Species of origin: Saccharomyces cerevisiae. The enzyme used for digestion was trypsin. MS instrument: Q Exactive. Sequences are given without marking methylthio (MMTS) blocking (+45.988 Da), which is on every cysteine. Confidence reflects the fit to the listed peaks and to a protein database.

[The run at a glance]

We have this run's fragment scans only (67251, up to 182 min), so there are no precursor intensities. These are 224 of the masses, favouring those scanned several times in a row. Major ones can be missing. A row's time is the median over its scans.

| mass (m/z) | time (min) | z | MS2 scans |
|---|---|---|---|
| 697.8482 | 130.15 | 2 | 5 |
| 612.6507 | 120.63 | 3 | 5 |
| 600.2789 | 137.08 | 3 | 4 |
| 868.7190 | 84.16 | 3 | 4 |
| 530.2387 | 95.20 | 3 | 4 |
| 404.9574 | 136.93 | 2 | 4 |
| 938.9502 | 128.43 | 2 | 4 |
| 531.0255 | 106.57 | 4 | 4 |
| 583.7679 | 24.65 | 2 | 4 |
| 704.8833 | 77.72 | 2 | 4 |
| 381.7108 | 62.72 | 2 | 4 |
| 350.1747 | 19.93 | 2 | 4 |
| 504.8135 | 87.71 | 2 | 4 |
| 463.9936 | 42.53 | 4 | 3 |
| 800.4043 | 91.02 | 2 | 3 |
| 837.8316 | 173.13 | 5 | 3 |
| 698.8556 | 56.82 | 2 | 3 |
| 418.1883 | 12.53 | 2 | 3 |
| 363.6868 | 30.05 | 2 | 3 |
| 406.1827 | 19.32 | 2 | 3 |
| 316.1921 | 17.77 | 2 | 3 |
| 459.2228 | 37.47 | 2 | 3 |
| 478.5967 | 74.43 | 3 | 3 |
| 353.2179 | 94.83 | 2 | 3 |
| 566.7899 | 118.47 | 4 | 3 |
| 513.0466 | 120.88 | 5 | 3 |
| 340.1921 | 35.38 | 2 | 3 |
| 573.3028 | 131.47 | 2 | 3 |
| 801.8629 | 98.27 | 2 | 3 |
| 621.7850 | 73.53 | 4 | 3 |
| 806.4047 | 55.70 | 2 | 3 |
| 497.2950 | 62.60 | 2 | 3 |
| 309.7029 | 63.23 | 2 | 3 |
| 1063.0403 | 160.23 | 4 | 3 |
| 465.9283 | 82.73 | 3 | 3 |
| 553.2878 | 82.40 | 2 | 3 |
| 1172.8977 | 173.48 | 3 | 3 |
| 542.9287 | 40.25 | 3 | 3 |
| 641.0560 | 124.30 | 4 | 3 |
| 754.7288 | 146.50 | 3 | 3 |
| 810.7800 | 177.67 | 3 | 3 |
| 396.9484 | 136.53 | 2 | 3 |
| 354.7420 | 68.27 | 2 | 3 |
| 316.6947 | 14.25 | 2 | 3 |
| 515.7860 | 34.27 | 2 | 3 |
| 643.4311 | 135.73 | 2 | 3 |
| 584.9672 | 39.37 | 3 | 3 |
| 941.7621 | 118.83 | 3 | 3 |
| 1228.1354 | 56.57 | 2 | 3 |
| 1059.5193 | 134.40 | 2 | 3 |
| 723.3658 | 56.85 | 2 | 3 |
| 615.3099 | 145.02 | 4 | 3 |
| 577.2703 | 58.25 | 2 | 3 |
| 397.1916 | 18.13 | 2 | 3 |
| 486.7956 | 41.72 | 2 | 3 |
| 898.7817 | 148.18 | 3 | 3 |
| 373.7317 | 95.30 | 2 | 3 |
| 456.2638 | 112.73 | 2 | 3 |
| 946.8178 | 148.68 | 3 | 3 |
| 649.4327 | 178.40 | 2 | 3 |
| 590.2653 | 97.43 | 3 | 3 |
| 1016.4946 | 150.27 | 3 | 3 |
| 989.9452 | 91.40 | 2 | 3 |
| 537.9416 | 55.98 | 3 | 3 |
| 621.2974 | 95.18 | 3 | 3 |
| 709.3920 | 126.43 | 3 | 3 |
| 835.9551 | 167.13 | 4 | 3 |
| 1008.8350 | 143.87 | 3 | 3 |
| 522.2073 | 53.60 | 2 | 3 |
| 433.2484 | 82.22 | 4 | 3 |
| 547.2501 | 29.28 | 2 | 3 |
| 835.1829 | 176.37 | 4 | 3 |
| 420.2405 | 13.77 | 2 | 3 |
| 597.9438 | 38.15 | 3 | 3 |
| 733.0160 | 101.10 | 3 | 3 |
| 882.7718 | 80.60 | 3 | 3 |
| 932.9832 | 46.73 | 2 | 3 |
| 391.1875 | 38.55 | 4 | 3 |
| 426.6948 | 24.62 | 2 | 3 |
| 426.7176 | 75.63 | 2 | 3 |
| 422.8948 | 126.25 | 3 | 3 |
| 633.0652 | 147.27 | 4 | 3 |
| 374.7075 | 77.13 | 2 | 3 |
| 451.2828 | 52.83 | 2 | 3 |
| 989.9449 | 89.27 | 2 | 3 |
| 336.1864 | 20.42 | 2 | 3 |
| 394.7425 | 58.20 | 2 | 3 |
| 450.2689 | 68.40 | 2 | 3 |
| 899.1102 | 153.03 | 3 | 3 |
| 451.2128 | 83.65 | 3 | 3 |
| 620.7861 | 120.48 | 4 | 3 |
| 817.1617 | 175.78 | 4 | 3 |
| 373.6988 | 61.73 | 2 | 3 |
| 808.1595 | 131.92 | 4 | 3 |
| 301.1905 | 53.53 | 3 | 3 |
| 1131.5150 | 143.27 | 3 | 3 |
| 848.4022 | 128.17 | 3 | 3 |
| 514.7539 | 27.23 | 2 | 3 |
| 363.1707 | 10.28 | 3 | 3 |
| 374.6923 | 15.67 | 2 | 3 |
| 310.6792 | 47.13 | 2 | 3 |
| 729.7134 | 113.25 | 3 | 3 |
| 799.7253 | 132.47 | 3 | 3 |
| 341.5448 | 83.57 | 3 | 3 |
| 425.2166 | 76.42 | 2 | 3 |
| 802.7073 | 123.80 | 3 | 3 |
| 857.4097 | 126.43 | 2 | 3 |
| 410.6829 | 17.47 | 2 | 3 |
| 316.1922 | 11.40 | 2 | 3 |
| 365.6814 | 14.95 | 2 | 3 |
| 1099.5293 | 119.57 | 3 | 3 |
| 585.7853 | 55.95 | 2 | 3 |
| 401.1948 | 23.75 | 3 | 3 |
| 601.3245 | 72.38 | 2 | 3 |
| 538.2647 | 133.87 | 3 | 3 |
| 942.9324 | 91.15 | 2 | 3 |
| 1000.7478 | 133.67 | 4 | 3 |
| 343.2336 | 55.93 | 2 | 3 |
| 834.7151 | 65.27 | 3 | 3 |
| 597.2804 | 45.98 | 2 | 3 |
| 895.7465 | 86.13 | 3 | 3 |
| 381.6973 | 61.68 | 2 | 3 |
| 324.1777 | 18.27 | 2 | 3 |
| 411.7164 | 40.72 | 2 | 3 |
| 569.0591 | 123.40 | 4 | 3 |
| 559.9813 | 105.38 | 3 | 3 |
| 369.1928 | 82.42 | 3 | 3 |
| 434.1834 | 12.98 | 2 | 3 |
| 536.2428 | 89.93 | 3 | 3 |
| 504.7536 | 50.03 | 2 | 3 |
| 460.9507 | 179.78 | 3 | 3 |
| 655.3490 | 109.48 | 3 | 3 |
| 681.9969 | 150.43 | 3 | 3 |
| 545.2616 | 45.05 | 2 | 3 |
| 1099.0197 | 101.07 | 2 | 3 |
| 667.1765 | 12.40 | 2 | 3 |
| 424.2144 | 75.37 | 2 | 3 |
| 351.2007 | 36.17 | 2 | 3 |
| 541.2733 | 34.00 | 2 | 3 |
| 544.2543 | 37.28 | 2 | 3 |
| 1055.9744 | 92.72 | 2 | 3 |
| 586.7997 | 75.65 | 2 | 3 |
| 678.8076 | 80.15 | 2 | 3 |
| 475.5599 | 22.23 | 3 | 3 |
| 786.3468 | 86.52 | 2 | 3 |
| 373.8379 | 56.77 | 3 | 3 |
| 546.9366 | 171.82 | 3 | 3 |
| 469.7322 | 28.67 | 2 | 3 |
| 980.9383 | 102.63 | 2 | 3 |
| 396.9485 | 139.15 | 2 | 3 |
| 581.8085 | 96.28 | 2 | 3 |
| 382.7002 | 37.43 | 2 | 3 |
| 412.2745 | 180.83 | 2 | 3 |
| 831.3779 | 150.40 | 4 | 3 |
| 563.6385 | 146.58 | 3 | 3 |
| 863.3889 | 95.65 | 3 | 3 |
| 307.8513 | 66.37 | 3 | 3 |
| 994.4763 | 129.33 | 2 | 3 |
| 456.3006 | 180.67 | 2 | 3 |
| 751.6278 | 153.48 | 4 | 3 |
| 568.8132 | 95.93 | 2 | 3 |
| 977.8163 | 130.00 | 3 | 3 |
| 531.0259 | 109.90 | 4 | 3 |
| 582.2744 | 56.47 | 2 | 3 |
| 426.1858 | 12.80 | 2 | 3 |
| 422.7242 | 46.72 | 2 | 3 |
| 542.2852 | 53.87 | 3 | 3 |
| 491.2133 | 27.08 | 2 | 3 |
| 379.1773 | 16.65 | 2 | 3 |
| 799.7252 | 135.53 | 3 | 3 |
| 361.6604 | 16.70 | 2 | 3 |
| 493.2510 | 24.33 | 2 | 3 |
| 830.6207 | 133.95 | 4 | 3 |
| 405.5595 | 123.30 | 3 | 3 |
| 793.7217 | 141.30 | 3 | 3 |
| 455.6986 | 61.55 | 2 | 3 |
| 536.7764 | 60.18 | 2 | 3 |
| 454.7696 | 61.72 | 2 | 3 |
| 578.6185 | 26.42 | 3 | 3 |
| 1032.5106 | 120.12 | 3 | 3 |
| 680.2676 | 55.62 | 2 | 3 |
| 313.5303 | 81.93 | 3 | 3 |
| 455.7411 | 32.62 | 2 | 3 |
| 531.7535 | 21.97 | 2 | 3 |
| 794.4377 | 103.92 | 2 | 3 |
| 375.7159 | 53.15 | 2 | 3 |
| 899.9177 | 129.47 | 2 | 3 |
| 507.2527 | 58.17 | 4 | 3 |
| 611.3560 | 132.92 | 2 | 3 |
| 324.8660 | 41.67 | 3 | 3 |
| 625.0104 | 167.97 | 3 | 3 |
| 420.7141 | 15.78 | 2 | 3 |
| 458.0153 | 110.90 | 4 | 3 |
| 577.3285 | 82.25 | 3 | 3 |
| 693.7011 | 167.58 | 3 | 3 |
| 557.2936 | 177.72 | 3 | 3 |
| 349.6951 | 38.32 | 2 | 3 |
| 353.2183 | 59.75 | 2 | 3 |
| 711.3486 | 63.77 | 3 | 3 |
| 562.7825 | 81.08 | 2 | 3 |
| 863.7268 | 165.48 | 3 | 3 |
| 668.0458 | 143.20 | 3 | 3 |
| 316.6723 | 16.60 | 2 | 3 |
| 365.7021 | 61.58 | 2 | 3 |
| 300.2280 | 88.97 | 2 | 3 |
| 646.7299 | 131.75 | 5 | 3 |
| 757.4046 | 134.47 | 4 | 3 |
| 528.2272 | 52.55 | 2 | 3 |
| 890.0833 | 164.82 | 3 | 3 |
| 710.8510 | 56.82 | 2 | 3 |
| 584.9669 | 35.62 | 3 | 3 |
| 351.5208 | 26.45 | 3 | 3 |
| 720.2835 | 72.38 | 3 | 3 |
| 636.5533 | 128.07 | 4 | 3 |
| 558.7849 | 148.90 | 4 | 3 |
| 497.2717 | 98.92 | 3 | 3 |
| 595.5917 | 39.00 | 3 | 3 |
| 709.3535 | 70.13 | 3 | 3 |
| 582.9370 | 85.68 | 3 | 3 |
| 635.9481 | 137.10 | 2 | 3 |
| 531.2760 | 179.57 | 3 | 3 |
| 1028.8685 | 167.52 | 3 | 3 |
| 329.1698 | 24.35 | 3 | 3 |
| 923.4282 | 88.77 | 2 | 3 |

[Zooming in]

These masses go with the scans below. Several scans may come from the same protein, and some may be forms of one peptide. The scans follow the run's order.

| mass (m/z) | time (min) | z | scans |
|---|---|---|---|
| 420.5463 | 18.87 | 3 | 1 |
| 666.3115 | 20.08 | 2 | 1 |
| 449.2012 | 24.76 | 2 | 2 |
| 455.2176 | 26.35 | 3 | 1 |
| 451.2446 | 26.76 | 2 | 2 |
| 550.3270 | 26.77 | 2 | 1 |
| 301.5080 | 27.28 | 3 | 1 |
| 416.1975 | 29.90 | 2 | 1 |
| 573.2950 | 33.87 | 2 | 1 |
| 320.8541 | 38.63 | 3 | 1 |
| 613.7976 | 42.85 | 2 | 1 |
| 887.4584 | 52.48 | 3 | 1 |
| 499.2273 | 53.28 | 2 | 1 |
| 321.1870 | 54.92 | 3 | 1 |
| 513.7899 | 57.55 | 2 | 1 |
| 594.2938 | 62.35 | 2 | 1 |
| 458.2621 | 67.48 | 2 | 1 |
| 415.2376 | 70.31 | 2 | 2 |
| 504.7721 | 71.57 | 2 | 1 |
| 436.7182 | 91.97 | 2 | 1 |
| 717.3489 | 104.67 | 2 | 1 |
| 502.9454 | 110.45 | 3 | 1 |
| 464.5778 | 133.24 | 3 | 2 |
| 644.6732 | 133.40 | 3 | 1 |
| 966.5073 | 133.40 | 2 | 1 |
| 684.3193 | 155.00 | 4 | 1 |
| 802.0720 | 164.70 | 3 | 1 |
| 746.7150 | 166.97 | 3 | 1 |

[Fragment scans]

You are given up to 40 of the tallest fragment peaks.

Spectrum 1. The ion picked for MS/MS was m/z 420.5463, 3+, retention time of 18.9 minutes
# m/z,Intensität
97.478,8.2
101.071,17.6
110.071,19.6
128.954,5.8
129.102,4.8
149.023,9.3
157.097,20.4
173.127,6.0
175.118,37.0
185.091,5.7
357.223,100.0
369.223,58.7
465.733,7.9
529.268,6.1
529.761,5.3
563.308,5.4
Peptide call: SPQQQQGHPPR [90%]
From: Serine/threonine-protein kinase KIN3 (KIN3, P22209)
Peak assignments: 101.071 immonium Q, 110.071 immonium H, 157.097 a2, 175.118 y1, 185.091 b2, 369.223 y3, 465.733 y8-17(2+), 529.761 y9-17(2+), 563.308 y5

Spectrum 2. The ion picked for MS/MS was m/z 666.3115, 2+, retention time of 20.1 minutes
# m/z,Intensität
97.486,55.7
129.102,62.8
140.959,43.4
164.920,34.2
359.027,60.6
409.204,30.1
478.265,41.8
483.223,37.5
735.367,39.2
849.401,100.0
Peptide call: (-17.03)-QNKENQETTTR [90%]
From: S-adenosyl-L-methionine-dependent tRNA 4-demethylwyosine synthase (TYW1, Q08960)
Peak assignments: 478.265 y4, 483.223 b4, 735.367 y6, 849.401 y7

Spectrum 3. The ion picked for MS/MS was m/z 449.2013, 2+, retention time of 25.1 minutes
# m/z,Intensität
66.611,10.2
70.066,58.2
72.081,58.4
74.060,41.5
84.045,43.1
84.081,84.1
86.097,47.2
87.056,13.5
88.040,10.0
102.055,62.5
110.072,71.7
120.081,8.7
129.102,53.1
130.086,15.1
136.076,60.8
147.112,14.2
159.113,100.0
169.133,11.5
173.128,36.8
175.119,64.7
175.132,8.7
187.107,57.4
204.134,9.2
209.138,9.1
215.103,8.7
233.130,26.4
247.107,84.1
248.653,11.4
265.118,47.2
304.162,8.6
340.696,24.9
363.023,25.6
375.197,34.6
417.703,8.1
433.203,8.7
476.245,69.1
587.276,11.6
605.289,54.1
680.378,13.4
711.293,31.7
Peptide call: SVYDNDGK [95%]
From: GTPase-activating protein BEM2/IPL2 (BEM2, P39960)
Peak assignments: 72.081 immonium V, 84.081 immonium K-17, 87.056 immonium N, 88.040 immonium D, 129.102 y1-18, 130.086 y1-17, 136.076 immonium Y, 147.112 y1, 159.113 a2, 187.107 b2, 204.134 y2, 433.203 y4, 711.293 y6

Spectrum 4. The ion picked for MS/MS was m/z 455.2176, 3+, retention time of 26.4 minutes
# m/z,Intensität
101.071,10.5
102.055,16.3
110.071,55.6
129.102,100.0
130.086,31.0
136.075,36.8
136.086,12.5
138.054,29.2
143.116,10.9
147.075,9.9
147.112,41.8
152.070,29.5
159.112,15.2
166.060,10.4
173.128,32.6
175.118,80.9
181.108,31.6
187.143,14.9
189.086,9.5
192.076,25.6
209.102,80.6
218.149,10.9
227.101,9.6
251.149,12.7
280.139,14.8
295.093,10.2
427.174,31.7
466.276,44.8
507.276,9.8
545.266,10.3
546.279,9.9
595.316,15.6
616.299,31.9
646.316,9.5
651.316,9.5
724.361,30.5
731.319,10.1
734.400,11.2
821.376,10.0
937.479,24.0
Peptide call: AHAM(+15.99)VNEEYKR [99%]
From: GTPase-activating protein BEM2/IPL2 (BEM2, P39960)
Peak assignments: 102.055 immonium E, 110.071 immonium H, 136.075 immonium Y, 175.118 y1, 181.108 a2, 209.102 b2, 280.139 b3, 427.174 b4, 466.276 y3, 595.316 y4, 724.361 y5, 821.376 y6-17, 937.479 y7

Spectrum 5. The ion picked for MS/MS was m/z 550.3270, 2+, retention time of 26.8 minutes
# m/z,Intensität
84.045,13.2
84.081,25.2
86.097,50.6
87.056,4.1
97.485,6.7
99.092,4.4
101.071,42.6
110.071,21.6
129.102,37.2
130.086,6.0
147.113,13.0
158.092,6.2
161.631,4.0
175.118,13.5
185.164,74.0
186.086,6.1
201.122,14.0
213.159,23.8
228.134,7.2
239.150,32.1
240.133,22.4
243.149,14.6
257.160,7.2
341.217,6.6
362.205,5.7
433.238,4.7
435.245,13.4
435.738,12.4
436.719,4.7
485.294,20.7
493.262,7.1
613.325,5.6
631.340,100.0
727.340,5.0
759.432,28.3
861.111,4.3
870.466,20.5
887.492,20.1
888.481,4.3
Peptide call: LVQKPTAAGSK [99%]
From: Actin-binding protein (ABP1, P15891)
Peak assignments: 84.045 immonium Q-17, 84.081 immonium K-17, 86.097 immonium L/I, 101.071 immonium Q, 129.102 y1-18, 130.086 y1-17, 147.113 y1, 185.164 a2, 213.159 b2, 228.134 int(VQ), 257.160 int(QK), 341.217 b3, 362.205 y4, 433.238 y5, 435.245 y9-18(2+), 435.738 y9-17(2+), 613.325 y7-18, 631.340 y7, 759.432 y8, 870.466 y9-17, 887.492 y9

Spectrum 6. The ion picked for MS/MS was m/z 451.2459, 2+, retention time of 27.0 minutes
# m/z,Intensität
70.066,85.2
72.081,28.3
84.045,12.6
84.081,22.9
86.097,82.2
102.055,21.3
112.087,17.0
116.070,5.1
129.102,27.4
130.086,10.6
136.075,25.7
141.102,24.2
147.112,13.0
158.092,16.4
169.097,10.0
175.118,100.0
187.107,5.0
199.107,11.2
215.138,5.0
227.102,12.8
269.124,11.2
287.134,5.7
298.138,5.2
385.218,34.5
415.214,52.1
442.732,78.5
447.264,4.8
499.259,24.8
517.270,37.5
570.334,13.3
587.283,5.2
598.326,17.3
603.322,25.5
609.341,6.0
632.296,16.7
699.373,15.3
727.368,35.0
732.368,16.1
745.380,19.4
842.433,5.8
Peptide call: RLDNVER [99%]
From: V-type proton ATPase subunit a, vacuolar isoform (VPH1, P32563)
Peak assignments: 72.081 immonium V, 84.045 immonium E-18, 86.097 immonium L/I, 102.055 immonium E, 112.087 immonium R-17, 158.092 y1-17, 175.118 y1, 287.134 y2-17, 385.218 b3, 442.732 precursor-17(2+), 499.259 b4, 517.270 y4, 570.334 a5, 598.326 b5, 632.296 y5, 699.373 a6, 727.368 b6, 745.380 y6

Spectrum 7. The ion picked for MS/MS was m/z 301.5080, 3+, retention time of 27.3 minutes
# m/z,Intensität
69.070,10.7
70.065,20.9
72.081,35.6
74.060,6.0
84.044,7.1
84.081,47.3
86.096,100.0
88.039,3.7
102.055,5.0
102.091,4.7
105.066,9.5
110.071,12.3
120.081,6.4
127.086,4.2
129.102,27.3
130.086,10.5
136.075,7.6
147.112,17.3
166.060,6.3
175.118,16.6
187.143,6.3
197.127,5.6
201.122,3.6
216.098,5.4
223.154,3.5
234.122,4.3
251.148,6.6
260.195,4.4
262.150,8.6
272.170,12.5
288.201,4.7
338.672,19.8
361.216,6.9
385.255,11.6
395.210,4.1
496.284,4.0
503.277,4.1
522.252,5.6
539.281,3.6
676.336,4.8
Peptide call: IIHQTYK [98%]
From: Mannosyl phosphorylinositol ceramide synthase SUR1 (SUR1, P33300) (or a close relative)
Peak assignments: 74.060 y1(2+), 84.044 immonium Q-17, 84.081 immonium K-17, 86.096 immonium L/I, 110.071 immonium H, 129.102 y1-18, 130.086 y1-17, 136.075 immonium Y, 147.112 y1, 338.672 y5(2+), 395.210 y6(2+), 522.252 y4-17, 539.281 y4, 676.336 y5

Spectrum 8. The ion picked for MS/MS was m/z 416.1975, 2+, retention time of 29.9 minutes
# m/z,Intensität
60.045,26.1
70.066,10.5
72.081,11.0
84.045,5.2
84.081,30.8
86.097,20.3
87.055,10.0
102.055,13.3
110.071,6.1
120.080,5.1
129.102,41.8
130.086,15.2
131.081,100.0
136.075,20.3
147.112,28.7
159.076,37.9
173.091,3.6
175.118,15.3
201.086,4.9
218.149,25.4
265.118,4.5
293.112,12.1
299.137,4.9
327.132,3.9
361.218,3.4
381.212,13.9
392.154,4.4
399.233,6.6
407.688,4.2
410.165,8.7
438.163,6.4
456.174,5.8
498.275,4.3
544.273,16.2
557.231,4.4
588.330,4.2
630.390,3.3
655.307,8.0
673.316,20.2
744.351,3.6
Peptide call: SAEYYAK [99%]
From: Large ribosomal subunit protein uL13A (RPL16A, P26784) (or a close relative)
Peak assignments: 60.045 a1, 84.045 immonium E-18, 84.081 immonium K-17, 102.055 immonium E, 129.102 y1-18, 130.086 y1-17, 131.081 a2, 136.075 immonium Y, 147.112 y1, 159.076 b2, 173.091 int(AE-28), 201.086 int(AE), 218.149 y2, 265.118 int(EY-28), 293.112 int(EY), 299.137 int(YY-28), 327.132 int(YY), 381.212 y3, 438.163 int(EYY-18), 456.174 int(EYY), 544.273 y4, 655.307 y5-18, 673.316 y5, 744.351 y6

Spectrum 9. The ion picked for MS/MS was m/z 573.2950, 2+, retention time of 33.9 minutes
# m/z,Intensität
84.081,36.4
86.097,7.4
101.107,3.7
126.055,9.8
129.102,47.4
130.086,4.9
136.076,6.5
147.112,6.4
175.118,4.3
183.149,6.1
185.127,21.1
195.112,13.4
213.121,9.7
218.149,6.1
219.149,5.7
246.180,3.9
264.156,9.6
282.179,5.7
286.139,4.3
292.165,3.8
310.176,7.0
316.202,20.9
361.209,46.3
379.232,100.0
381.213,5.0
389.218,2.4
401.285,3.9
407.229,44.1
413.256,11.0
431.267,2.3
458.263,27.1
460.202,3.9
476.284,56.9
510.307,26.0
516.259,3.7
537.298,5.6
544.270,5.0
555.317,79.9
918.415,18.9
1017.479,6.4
Compared with scan 8, the neutral mass is about 314.19 Da heavier. Recurring here: scan 8's y1, y2, y3 and y4.
Peptide call: KVSSAEYYAK [90%]
From: Large ribosomal subunit protein uL13A (RPL16A, P26784)
Peak assignments: 84.081 immonium K-17, 101.107 a1, 129.102 y1-18, 130.086 y1-17, 136.076 immonium Y, 147.112 y1, 218.149 y2, 381.213 y3, 544.270 y4, 918.415 y8, 1017.479 y9

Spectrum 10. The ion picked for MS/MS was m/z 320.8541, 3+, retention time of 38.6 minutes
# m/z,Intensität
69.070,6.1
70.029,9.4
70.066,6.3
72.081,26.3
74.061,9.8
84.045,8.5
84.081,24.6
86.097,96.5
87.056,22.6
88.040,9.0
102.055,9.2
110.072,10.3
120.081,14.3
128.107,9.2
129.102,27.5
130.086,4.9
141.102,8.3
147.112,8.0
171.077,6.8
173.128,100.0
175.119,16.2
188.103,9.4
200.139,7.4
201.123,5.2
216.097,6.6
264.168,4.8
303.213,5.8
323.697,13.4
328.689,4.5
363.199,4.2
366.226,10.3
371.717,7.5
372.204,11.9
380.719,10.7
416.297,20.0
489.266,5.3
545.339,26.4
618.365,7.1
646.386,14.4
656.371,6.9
Peptide call: SINTELKR [99%]
From: Eukaryotic translation initiation factor 2 subunit beta (SUI3, P09064)
Peak assignments: 74.061 immonium T, 84.045 immonium E-18, 84.081 immonium K-17, 86.097 immonium L/I, 87.056 immonium N, 102.055 immonium E, 173.128 a2, 175.119 y1, 188.103 int(NT-28), 200.139 y3-17(2+), 201.123 b2, 216.097 int(NT), 264.168 y4-18(2+), 303.213 y2, 323.697 y5(2+), 371.717 y6-18(2+), 372.204 y6-17(2+), 380.719 y6(2+), 416.297 y3, 545.339 y4, 646.386 y5

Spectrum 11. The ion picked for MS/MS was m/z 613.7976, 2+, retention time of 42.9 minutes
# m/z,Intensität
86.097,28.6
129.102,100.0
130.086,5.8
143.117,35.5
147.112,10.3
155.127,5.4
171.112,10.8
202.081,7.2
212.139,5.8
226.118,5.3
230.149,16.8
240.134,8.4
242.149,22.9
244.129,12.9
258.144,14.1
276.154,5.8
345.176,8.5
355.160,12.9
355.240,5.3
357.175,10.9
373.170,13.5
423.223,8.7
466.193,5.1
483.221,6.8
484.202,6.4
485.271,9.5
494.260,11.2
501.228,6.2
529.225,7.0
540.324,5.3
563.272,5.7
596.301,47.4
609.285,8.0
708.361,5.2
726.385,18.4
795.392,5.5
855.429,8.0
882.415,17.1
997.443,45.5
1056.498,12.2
Peptide call: TKDSSVDAFEK [99%]
From: Eukaryotic translation initiation factor 2 subunit beta (SUI3, P09064)
Peak assignments: 129.102 y1-18, 130.086 y1-17, 147.112 y1, 212.139 b2-18, 230.149 b2, 258.144 y2-18, 276.154 y2, 345.176 b3, 373.170 int(SVDA), 423.223 y3, 494.260 y4, 501.228 b5-18, 563.272 y10(2+), 609.285 y5, 795.392 y7, 882.415 y8, 997.443 y9

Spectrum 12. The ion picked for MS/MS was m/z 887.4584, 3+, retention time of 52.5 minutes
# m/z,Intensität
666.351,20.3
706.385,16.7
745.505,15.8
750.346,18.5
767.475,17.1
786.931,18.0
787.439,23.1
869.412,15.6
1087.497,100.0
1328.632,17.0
Peptide call: RLSNLKEPQHQAAVPVSQEENER with an M+1 precursor [60%]; another sequence or form [40%]
From: Vacuolar transporter chaperone complex subunit 2 (VTC2, P43585), if the peptide is right
Peak assignments: 666.351 b11(2+), 786.931 b14(2+), 787.439 b14(2+) M+1, 1087.497 y9, 1328.632 y12

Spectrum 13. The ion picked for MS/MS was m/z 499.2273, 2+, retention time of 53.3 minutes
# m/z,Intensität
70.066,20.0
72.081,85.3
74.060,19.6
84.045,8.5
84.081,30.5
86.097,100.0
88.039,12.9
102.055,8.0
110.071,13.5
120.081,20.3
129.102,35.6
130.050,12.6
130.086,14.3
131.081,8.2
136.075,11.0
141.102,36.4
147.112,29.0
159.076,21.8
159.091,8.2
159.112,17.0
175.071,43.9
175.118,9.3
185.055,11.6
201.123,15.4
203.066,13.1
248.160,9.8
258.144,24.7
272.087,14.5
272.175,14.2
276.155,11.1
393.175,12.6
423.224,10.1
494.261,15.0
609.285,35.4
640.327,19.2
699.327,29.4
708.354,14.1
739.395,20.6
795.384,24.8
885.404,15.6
Compared with scan 11, the neutral mass is about 229.14 Da lighter. Shared peaks include that scan's y1, y2, y3, y4, y5 and y7.
Peptide call: DSSVDAFEK [99%]
From: Eukaryotic translation initiation factor 2 subunit beta (SUI3, P09064)
Peak assignments: 72.081 immonium V, 84.045 immonium E-18, 84.081 immonium K-17, 88.039 a1, 102.055 immonium E, 120.081 immonium F, 129.102 y1-18, 130.086 y1-17, 147.112 y1, 175.071 a2, 185.055 b2-18, 203.066 b2, 258.144 y2-18, 272.087 b3-18, 276.155 y2, 423.224 y3, 494.261 y4, 609.285 y5, 708.354 y6, 795.384 y7

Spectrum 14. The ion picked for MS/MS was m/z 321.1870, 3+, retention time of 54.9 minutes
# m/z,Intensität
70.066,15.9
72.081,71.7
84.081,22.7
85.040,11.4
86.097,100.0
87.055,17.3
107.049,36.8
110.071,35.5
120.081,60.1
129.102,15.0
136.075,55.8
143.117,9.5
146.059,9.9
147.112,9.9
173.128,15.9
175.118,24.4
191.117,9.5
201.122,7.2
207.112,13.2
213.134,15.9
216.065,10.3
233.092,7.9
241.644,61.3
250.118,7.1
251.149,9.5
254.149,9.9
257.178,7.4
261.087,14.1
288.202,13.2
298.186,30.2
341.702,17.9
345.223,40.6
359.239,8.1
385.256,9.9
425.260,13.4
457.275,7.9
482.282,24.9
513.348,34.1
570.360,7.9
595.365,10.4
Peptide call: VDSFPLRK [85%]; another sequence or form [15%]
From: S-adenosyl-L-methionine-dependent tRNA 4-demethylwyosine synthase (TYW1, Q08960)
Peak assignments: 70.066 immonium P, 72.081 immonium V, 84.081 immonium K-17, 86.097 immonium L/I, 120.081 immonium F, 129.102 y1-18, 147.112 y1, 257.178 y4(2+), 513.348 y4

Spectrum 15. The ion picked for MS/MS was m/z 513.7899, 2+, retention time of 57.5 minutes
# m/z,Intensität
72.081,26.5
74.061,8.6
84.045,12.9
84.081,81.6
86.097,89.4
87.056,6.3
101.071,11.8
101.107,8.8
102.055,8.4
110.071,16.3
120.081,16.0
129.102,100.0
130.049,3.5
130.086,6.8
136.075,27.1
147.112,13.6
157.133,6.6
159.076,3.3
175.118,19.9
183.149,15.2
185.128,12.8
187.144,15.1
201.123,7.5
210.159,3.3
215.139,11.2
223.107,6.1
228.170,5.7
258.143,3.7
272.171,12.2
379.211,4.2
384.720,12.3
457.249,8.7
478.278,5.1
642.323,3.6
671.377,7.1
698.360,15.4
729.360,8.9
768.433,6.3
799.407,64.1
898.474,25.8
Peptide call: KVTGYVGFR [99%]
From: Ubiquitin carboxyl-terminal hydrolase 15 (UBP15, P50101)
Peak assignments: 72.081 immonium V, 74.061 immonium T, 84.081 immonium K-17, 101.107 a1, 120.081 immonium F, 136.075 immonium Y, 175.118 y1, 210.159 b2-18, 228.170 b2, 258.143 int(VTG), 379.211 y3, 478.278 y4, 698.360 y6, 799.407 y7, 898.474 y8

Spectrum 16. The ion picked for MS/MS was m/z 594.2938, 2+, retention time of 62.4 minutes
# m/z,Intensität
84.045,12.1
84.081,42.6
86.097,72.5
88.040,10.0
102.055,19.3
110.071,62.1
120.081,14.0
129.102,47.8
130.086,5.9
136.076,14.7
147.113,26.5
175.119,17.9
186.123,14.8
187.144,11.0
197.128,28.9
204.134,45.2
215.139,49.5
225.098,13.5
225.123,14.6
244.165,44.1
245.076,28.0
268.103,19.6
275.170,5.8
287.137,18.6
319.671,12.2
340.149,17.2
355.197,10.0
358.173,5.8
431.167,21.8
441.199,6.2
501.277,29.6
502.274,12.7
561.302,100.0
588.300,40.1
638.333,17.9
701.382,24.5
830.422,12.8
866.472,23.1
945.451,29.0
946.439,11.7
Peptide call: ELDELTNEPK [99%]
From: S-adenosyl-L-methionine-dependent tRNA 4-demethylwyosine synthase (TYW1, Q08960)
Peak assignments: 84.045 immonium E-18, 84.081 immonium K-17, 86.097 immonium L/I, 88.040 immonium D, 102.055 a1, 129.102 y1-18, 130.086 y1-17, 147.113 y1, 215.139 a2, 225.123 b2-18, 244.165 y2, 340.149 b3-18, 355.197 y3-18, 588.300 y5, 701.382 y6, 830.422 y7, 945.451 y8

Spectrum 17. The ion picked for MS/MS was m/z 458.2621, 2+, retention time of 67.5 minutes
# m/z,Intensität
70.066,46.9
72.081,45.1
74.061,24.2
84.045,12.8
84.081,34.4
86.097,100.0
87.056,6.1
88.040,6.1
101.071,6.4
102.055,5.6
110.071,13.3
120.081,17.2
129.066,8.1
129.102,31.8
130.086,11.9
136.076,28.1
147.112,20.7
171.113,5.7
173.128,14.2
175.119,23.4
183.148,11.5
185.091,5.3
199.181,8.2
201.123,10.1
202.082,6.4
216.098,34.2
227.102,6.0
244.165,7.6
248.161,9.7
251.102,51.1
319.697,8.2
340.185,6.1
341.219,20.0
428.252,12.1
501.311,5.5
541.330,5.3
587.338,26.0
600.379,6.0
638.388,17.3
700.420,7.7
Peptide call: TNLPELTK [98%]
From: Ubiquitin carboxyl-terminal hydrolase 15 (UBP15, P50101)
Peak assignments: 70.066 immonium P, 74.061 a1, 84.045 immonium E-18, 84.081 immonium K-17, 86.097 immonium L/I, 87.056 immonium N, 102.055 immonium E, 129.102 y1-18, 130.086 y1-17, 147.112 y1, 216.098 b2, 248.161 y2, 340.185 int(LPE), 587.338 y5, 700.420 y6

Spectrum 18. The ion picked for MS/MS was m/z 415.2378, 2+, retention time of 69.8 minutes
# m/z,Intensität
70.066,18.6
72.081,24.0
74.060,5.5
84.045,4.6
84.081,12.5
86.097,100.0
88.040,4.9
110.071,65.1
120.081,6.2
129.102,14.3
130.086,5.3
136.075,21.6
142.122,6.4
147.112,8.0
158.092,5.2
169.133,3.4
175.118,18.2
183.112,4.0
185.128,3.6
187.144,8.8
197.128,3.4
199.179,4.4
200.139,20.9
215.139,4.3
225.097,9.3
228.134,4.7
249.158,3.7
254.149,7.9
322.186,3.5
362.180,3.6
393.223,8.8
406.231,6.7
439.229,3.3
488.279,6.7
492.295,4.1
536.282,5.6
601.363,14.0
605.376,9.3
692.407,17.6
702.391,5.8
Peptide call: HSLLFGR [98%]
From: Ubiquitin carboxyl-terminal hydrolase 15 (UBP15, P50101)
Peak assignments: 86.097 immonium L/I, 110.071 immonium H, 120.081 immonium F, 158.092 y1-17, 175.118 y1, 225.097 b2, 362.180 y3-17, 406.231 precursor-18(2+), 492.295 y4, 605.376 y5, 692.407 y6

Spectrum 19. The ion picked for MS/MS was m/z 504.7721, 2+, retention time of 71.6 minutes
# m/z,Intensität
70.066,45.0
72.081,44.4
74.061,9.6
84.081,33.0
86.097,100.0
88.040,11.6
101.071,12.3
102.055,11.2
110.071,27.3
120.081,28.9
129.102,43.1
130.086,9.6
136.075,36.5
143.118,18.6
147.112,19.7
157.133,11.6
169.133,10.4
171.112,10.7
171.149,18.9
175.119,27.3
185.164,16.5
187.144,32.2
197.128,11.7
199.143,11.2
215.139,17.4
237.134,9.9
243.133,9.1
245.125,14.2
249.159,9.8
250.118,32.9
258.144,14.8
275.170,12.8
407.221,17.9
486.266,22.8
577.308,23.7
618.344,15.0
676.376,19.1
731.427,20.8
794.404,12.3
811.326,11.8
Peptide call: NYLELQTK [80%]; another sequence or form [20%]
From: Serine/threonine-protein kinase KIN3 (KIN3, P22209), if the peptide is right
Peak assignments: 74.061 immonium T, 84.081 immonium K-17, 86.097 immonium L/I, 101.071 immonium Q, 102.055 immonium E, 129.102 y1-18, 130.086 y1-17, 136.075 immonium Y, 147.112 y1, 250.118 a2, 618.344 y5, 731.427 y6

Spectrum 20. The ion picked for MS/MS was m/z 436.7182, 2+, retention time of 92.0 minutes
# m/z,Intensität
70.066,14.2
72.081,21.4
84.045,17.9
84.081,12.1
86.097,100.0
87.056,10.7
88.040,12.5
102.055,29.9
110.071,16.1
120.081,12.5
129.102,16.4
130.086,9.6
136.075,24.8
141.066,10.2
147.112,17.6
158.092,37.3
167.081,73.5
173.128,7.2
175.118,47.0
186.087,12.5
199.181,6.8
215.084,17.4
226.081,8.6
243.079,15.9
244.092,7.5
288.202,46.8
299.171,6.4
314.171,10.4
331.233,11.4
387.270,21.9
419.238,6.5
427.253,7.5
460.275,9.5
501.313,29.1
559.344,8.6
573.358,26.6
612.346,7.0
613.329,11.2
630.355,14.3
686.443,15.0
Peptide call: (-17.03)-QMENVLR [99%]
From: Eukaryotic translation initiation factor 2 subunit beta (SUI3, P09064)
Peak assignments: 72.081 immonium V, 84.045 a1, 86.097 immonium L/I, 87.056 immonium N, 102.055 immonium E, 158.092 y1-17, 175.118 y1, 215.084 a2, 226.081 int(EN-18), 243.079 b2, 244.092 int(EN), 288.202 y2, 387.270 y3, 501.313 y4, 612.346 y5-18, 613.329 y5-17, 630.355 y5

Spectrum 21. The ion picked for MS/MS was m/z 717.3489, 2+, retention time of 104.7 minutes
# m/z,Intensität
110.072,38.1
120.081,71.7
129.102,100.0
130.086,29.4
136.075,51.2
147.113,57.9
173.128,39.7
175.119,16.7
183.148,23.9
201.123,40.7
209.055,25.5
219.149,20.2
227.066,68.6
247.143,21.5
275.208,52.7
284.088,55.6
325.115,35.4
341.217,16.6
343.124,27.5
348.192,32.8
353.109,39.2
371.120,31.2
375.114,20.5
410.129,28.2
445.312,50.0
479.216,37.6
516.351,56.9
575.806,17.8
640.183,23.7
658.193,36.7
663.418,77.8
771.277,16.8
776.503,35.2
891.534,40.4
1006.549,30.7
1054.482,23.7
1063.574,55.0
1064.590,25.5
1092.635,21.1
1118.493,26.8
Peptide call: EN(-17.03)GSGDDLFAGLKK [75%]; another sequence or form [25%]
From: Eukaryotic translation initiation factor 2 subunit beta (SUI3, P09064), if the peptide is right
Peak assignments: 120.081 immonium F, 129.102 y1-18, 130.086 y1-17, 147.113 y1, 209.055 b2-18, 227.066 b2, 275.208 y2, 284.088 b3, 343.124 a4, 353.109 b4-18, 371.120 b4, 375.114 int(SGDD), 410.129 b5-18, 445.312 y4, 516.351 y5, 575.806 y11(2+), 640.183 b7-18, 658.193 b7, 663.418 y6, 771.277 b8, 776.503 y7, 891.534 y8, 1006.549 y9, 1063.574 y10

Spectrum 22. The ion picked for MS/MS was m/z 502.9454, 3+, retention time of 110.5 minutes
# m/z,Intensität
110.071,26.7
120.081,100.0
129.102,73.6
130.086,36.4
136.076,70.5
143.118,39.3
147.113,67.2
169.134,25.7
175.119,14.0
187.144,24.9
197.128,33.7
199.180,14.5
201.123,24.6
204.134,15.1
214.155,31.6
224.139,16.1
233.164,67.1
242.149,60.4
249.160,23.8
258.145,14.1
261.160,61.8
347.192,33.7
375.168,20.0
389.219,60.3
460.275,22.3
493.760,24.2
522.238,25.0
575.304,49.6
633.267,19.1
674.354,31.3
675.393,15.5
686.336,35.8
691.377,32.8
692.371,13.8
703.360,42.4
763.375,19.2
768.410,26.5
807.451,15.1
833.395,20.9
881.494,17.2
Peptide call: KTIFSNIQDIAEK [99%]
From: Eukaryotic translation initiation factor 2 subunit beta (SUI3, P09064)
Peak assignments: 120.081 immonium F, 129.102 y1-18, 130.086 y1-17, 147.113 y1, 258.145 y2-18, 347.192 y3, 460.275 y4, 575.304 y5, 674.354 b6-17, 686.336 y6-17, 691.377 b6, 703.360 y6

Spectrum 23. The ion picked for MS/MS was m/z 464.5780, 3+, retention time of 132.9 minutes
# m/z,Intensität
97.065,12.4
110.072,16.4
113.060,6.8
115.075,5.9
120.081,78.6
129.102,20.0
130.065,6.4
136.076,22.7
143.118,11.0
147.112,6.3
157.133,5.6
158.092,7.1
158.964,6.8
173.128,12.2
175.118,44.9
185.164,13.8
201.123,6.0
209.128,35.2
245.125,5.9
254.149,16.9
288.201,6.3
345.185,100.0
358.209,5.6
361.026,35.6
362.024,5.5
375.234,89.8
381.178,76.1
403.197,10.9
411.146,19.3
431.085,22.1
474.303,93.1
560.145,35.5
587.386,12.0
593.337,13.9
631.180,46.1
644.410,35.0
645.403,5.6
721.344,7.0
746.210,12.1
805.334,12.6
Peptide call: unassigned

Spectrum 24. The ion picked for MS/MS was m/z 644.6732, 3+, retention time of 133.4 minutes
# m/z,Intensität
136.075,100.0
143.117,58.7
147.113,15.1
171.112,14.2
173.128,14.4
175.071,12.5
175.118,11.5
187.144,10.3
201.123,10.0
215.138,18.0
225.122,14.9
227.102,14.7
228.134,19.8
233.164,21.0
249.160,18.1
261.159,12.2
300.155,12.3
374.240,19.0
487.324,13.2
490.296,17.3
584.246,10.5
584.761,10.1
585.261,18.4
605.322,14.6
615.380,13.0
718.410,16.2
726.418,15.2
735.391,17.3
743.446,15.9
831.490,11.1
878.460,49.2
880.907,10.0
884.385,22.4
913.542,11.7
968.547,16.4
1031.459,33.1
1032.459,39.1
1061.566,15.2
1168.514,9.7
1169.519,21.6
Peptide call: LFAEELNDSGLQQINLK [90%]
From: Ubiquitin carboxyl-terminal hydrolase 15 (UBP15, P50101)
Peak assignments: 147.113 y1, 233.164 a2, 261.159 b2, 374.240 y3, 487.324 y4, 615.380 y5, 726.418 y6-17, 743.446 y6, 913.542 y8

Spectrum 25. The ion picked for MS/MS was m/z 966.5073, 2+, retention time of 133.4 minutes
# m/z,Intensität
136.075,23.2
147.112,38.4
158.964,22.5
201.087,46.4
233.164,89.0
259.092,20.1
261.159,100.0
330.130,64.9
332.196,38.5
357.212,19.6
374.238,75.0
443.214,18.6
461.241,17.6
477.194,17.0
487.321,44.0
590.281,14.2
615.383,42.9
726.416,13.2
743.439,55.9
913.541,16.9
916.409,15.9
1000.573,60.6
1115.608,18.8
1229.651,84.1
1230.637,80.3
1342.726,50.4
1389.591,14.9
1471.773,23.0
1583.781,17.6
Same neutral mass as scan 24, at another charge and at about the same time. The peaks in common include that scan's b2, y1, y3, y4, y5, y6 and y8.
Peptide call: LFAEELNDSGLQQINLK [99%]
From: Ubiquitin carboxyl-terminal hydrolase 15 (UBP15, P50101)
Peak assignments: 147.112 y1, 201.087 int(AE), 233.164 a2, 259.092 int(EE), 261.159 b2, 330.130 int(AEE), 332.196 b3, 357.212 y3-17, 374.238 y3, 443.214 int(AEEL), 461.241 b4, 477.194 int(FAEE), 487.321 y4, 590.281 b5, 615.383 y5, 726.416 y6-17, 743.439 y6, 913.541 y8, 1000.573 y9, 1115.608 y10, 1229.651 y11, 1342.726 y12, 1471.773 y13, 1583.781 y14-17

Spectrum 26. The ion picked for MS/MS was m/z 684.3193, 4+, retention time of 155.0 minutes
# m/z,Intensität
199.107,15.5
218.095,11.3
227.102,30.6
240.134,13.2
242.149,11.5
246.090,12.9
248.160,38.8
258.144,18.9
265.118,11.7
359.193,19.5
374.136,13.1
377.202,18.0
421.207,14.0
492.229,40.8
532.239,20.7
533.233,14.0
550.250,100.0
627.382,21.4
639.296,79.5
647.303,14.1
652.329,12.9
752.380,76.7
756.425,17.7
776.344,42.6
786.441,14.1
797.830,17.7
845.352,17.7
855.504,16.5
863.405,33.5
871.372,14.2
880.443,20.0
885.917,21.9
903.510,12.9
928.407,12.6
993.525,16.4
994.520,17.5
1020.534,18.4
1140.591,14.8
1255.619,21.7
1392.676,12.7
Peptide call: KEYEPESTGSSFHDFLQLFDETK [99%]
From: Actin-binding protein (ABP1, P15891)
Peak assignments: 199.107 int(EP-28), 227.102 int(EP), 240.134 b2-18, 242.149 int(LQ), 248.160 y2, 258.144 b2, 359.193 y3-18, 377.202 y3, 421.207 b3, 492.229 y4, 532.239 b4-18, 550.250 b4, 639.296 y5, 647.303 b5, 752.380 y6, 776.344 b6, 797.830 b14(2+), 863.405 y7-17, 871.372 b15(2+), 880.443 y7, 885.917 y15(2+), 993.525 y8, 994.520 y8 M+1, 1140.591 y9, 1255.619 y10, 1392.676 y11

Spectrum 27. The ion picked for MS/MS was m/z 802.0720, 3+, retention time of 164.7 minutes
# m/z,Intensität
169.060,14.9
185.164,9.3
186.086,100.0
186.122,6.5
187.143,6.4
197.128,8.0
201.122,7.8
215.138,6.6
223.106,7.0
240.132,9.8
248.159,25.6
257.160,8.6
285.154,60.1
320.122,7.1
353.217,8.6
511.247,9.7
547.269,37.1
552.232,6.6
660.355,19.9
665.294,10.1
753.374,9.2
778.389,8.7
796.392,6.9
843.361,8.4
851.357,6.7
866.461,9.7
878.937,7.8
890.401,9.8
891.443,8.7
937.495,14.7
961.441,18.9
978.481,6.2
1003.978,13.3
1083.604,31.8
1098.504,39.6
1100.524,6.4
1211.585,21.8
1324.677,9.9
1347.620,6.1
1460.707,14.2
Peptide call: ANVISYFGDLLIHADDLPSDTK [99%]
From: GTPase-activating protein BEM2/IPL2 (BEM2, P39960)
Peak assignments: 169.060 b2-17, 186.086 b2, 201.122 int(IS), 248.159 y2, 257.160 a3, 285.154 b3, 320.122 int(FGD), 547.269 y5, 660.355 y6, 778.389 y21(3+), 796.392 precursor-17(3+), 878.937 y16(2+), 890.401 y8, 961.441 y9, 1003.978 y18(2+), 1098.504 y10, 1211.585 y11, 1324.677 y12

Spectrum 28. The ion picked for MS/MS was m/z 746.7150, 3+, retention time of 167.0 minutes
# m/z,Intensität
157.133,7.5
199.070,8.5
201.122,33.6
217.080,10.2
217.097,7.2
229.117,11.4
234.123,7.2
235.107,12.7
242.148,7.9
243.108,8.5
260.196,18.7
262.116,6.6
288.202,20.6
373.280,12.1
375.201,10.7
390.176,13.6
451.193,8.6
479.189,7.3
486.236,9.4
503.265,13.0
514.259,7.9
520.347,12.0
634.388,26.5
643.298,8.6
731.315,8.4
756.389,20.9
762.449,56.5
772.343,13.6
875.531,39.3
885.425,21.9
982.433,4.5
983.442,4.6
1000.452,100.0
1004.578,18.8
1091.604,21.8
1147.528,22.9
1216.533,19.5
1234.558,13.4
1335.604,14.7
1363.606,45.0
Peptide call: DLERLEEDFSEIQNFIIK [99%]
From: Vacuolar transporter chaperone complex subunit 2 (VTC2, P43585)
Peak assignments: 199.070 int(SE-18), 201.122 a2, 217.080 int(SE), 217.097 int(FS-18), 229.117 b2, 234.123 int(NF-28), 235.107 int(FS), 242.148 int(IQ), 243.108 int(QN), 260.196 y2, 262.116 int(NF), 373.280 y3, 375.201 int(NFI), 390.176 int(QNF), 514.259 b4, 520.347 y4, 634.388 y5, 756.389 b6, 762.449 y6, 875.531 y7, 885.425 b7, 982.433 b8-18, 983.442 b8-18 M+1, 1000.452 b8, 1004.578 y8, 1091.604 y9, 1147.528 b9, 1216.533 b10-18, 1234.558 b10, 1335.604 a11, 1363.606 b11

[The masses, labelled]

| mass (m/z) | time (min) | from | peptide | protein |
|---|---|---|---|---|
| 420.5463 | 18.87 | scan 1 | SPQQQQGHPPR | KIN3 |
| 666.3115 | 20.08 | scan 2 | (-17.03)-QNKENQETTTR | TYW1 |
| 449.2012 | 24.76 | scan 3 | SVYDNDGK | BEM2 |
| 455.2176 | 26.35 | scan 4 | AHAM(+15.99)VNEEYKR | BEM2 |
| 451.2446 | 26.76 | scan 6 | RLDNVER | VPH1 |
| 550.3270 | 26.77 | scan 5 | LVQKPTAAGSK | ABP1 |
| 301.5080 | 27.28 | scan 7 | IIHQTYK | SUR1 (or a close relative) |
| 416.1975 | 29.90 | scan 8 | SAEYYAK | RPL16A (or a close relative) |
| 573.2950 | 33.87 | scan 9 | KVSSAEYYAK | RPL16A |
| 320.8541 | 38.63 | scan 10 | SINTELKR | SUI3 |
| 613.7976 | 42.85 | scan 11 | TKDSSVDAFEK | SUI3 |
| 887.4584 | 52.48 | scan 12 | RLSNLKEPQHQAAVPVSQEENER with an M+1 precursor (uncertain) | VTC2, if the peptide is right |
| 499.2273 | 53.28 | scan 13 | DSSVDAFEK | SUI3 |
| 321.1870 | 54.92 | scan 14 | VDSFPLRK | TYW1 |
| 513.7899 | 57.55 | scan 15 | KVTGYVGFR | UBP15 |
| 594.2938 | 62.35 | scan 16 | ELDELTNEPK | TYW1 |
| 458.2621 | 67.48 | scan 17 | TNLPELTK | UBP15 |
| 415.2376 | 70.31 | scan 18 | HSLLFGR | UBP15 |
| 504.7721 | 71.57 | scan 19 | NYLELQTK (uncertain) | KIN3, if the peptide is right |
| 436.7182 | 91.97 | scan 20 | (-17.03)-QMENVLR | SUI3 |
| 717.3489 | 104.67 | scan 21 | EN(-17.03)GSGDDLFAGLKK (uncertain) | SUI3, if the peptide is right |
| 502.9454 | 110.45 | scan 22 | KTIFSNIQDIAEK | SUI3 |
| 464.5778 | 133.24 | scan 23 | unknown | - |
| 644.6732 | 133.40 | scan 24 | LFAEELNDSGLQQINLK | UBP15 |
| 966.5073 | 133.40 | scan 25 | LFAEELNDSGLQQINLK | UBP15 |
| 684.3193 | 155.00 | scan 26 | KEYEPESTGSSFHDFLQLFDETK | ABP1 |
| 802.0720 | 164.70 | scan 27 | ANVISYFGDLLIHADDLPSDTK | BEM2 |
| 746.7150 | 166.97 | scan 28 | DLERLEEDFSEIQNFIIK | VTC2 |

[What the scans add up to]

- Scans 2, 14 and 16: 3 peptides of S-adenosyl-L-methionine-dependent tRNA 4-demethylwyosine synthase (TYW1, Q08960). These scans cover residues 229-238, 291-298 and 791-801 of its 810 residues.
- Scans 3, 4 and 27: 3 peptides of GTPase-activating protein BEM2/IPL2 (BEM2, P39960). These scans cover residues 762-783, 1004-1011 and 2074-2084 of its 2167 residues.
- Scans 5 and 26: 2 peptides of Actin-binding protein (ABP1, P15891). These scans cover residues 41-63 and 248-258 of its 592 residues.
- Scans 8 and 9: 2 peptides of Large ribosomal subunit protein uL13A (RPL16A, P26784). These scans cover residues 161-170 of its 199 residues. 1 of the peptides could also come from a close relative.
- Scans 10, 11, 13, 20 and 22: 5 peptides of Eukaryotic translation initiation factor 2 subunit beta (SUI3, P09064). These scans cover residues 88-98, 171-183, 221-227 and 241-248 of its 285 residues. Scan 21 may belong here too.
- Scans 15, 17, 18, 24 and 25: 4 peptides of Ubiquitin carboxyl-terminal hydrolase 15 (UBP15, P50101). These scans cover residues 200-208, 606-622, 752-759 and 1056-1062 of its 1230 residues.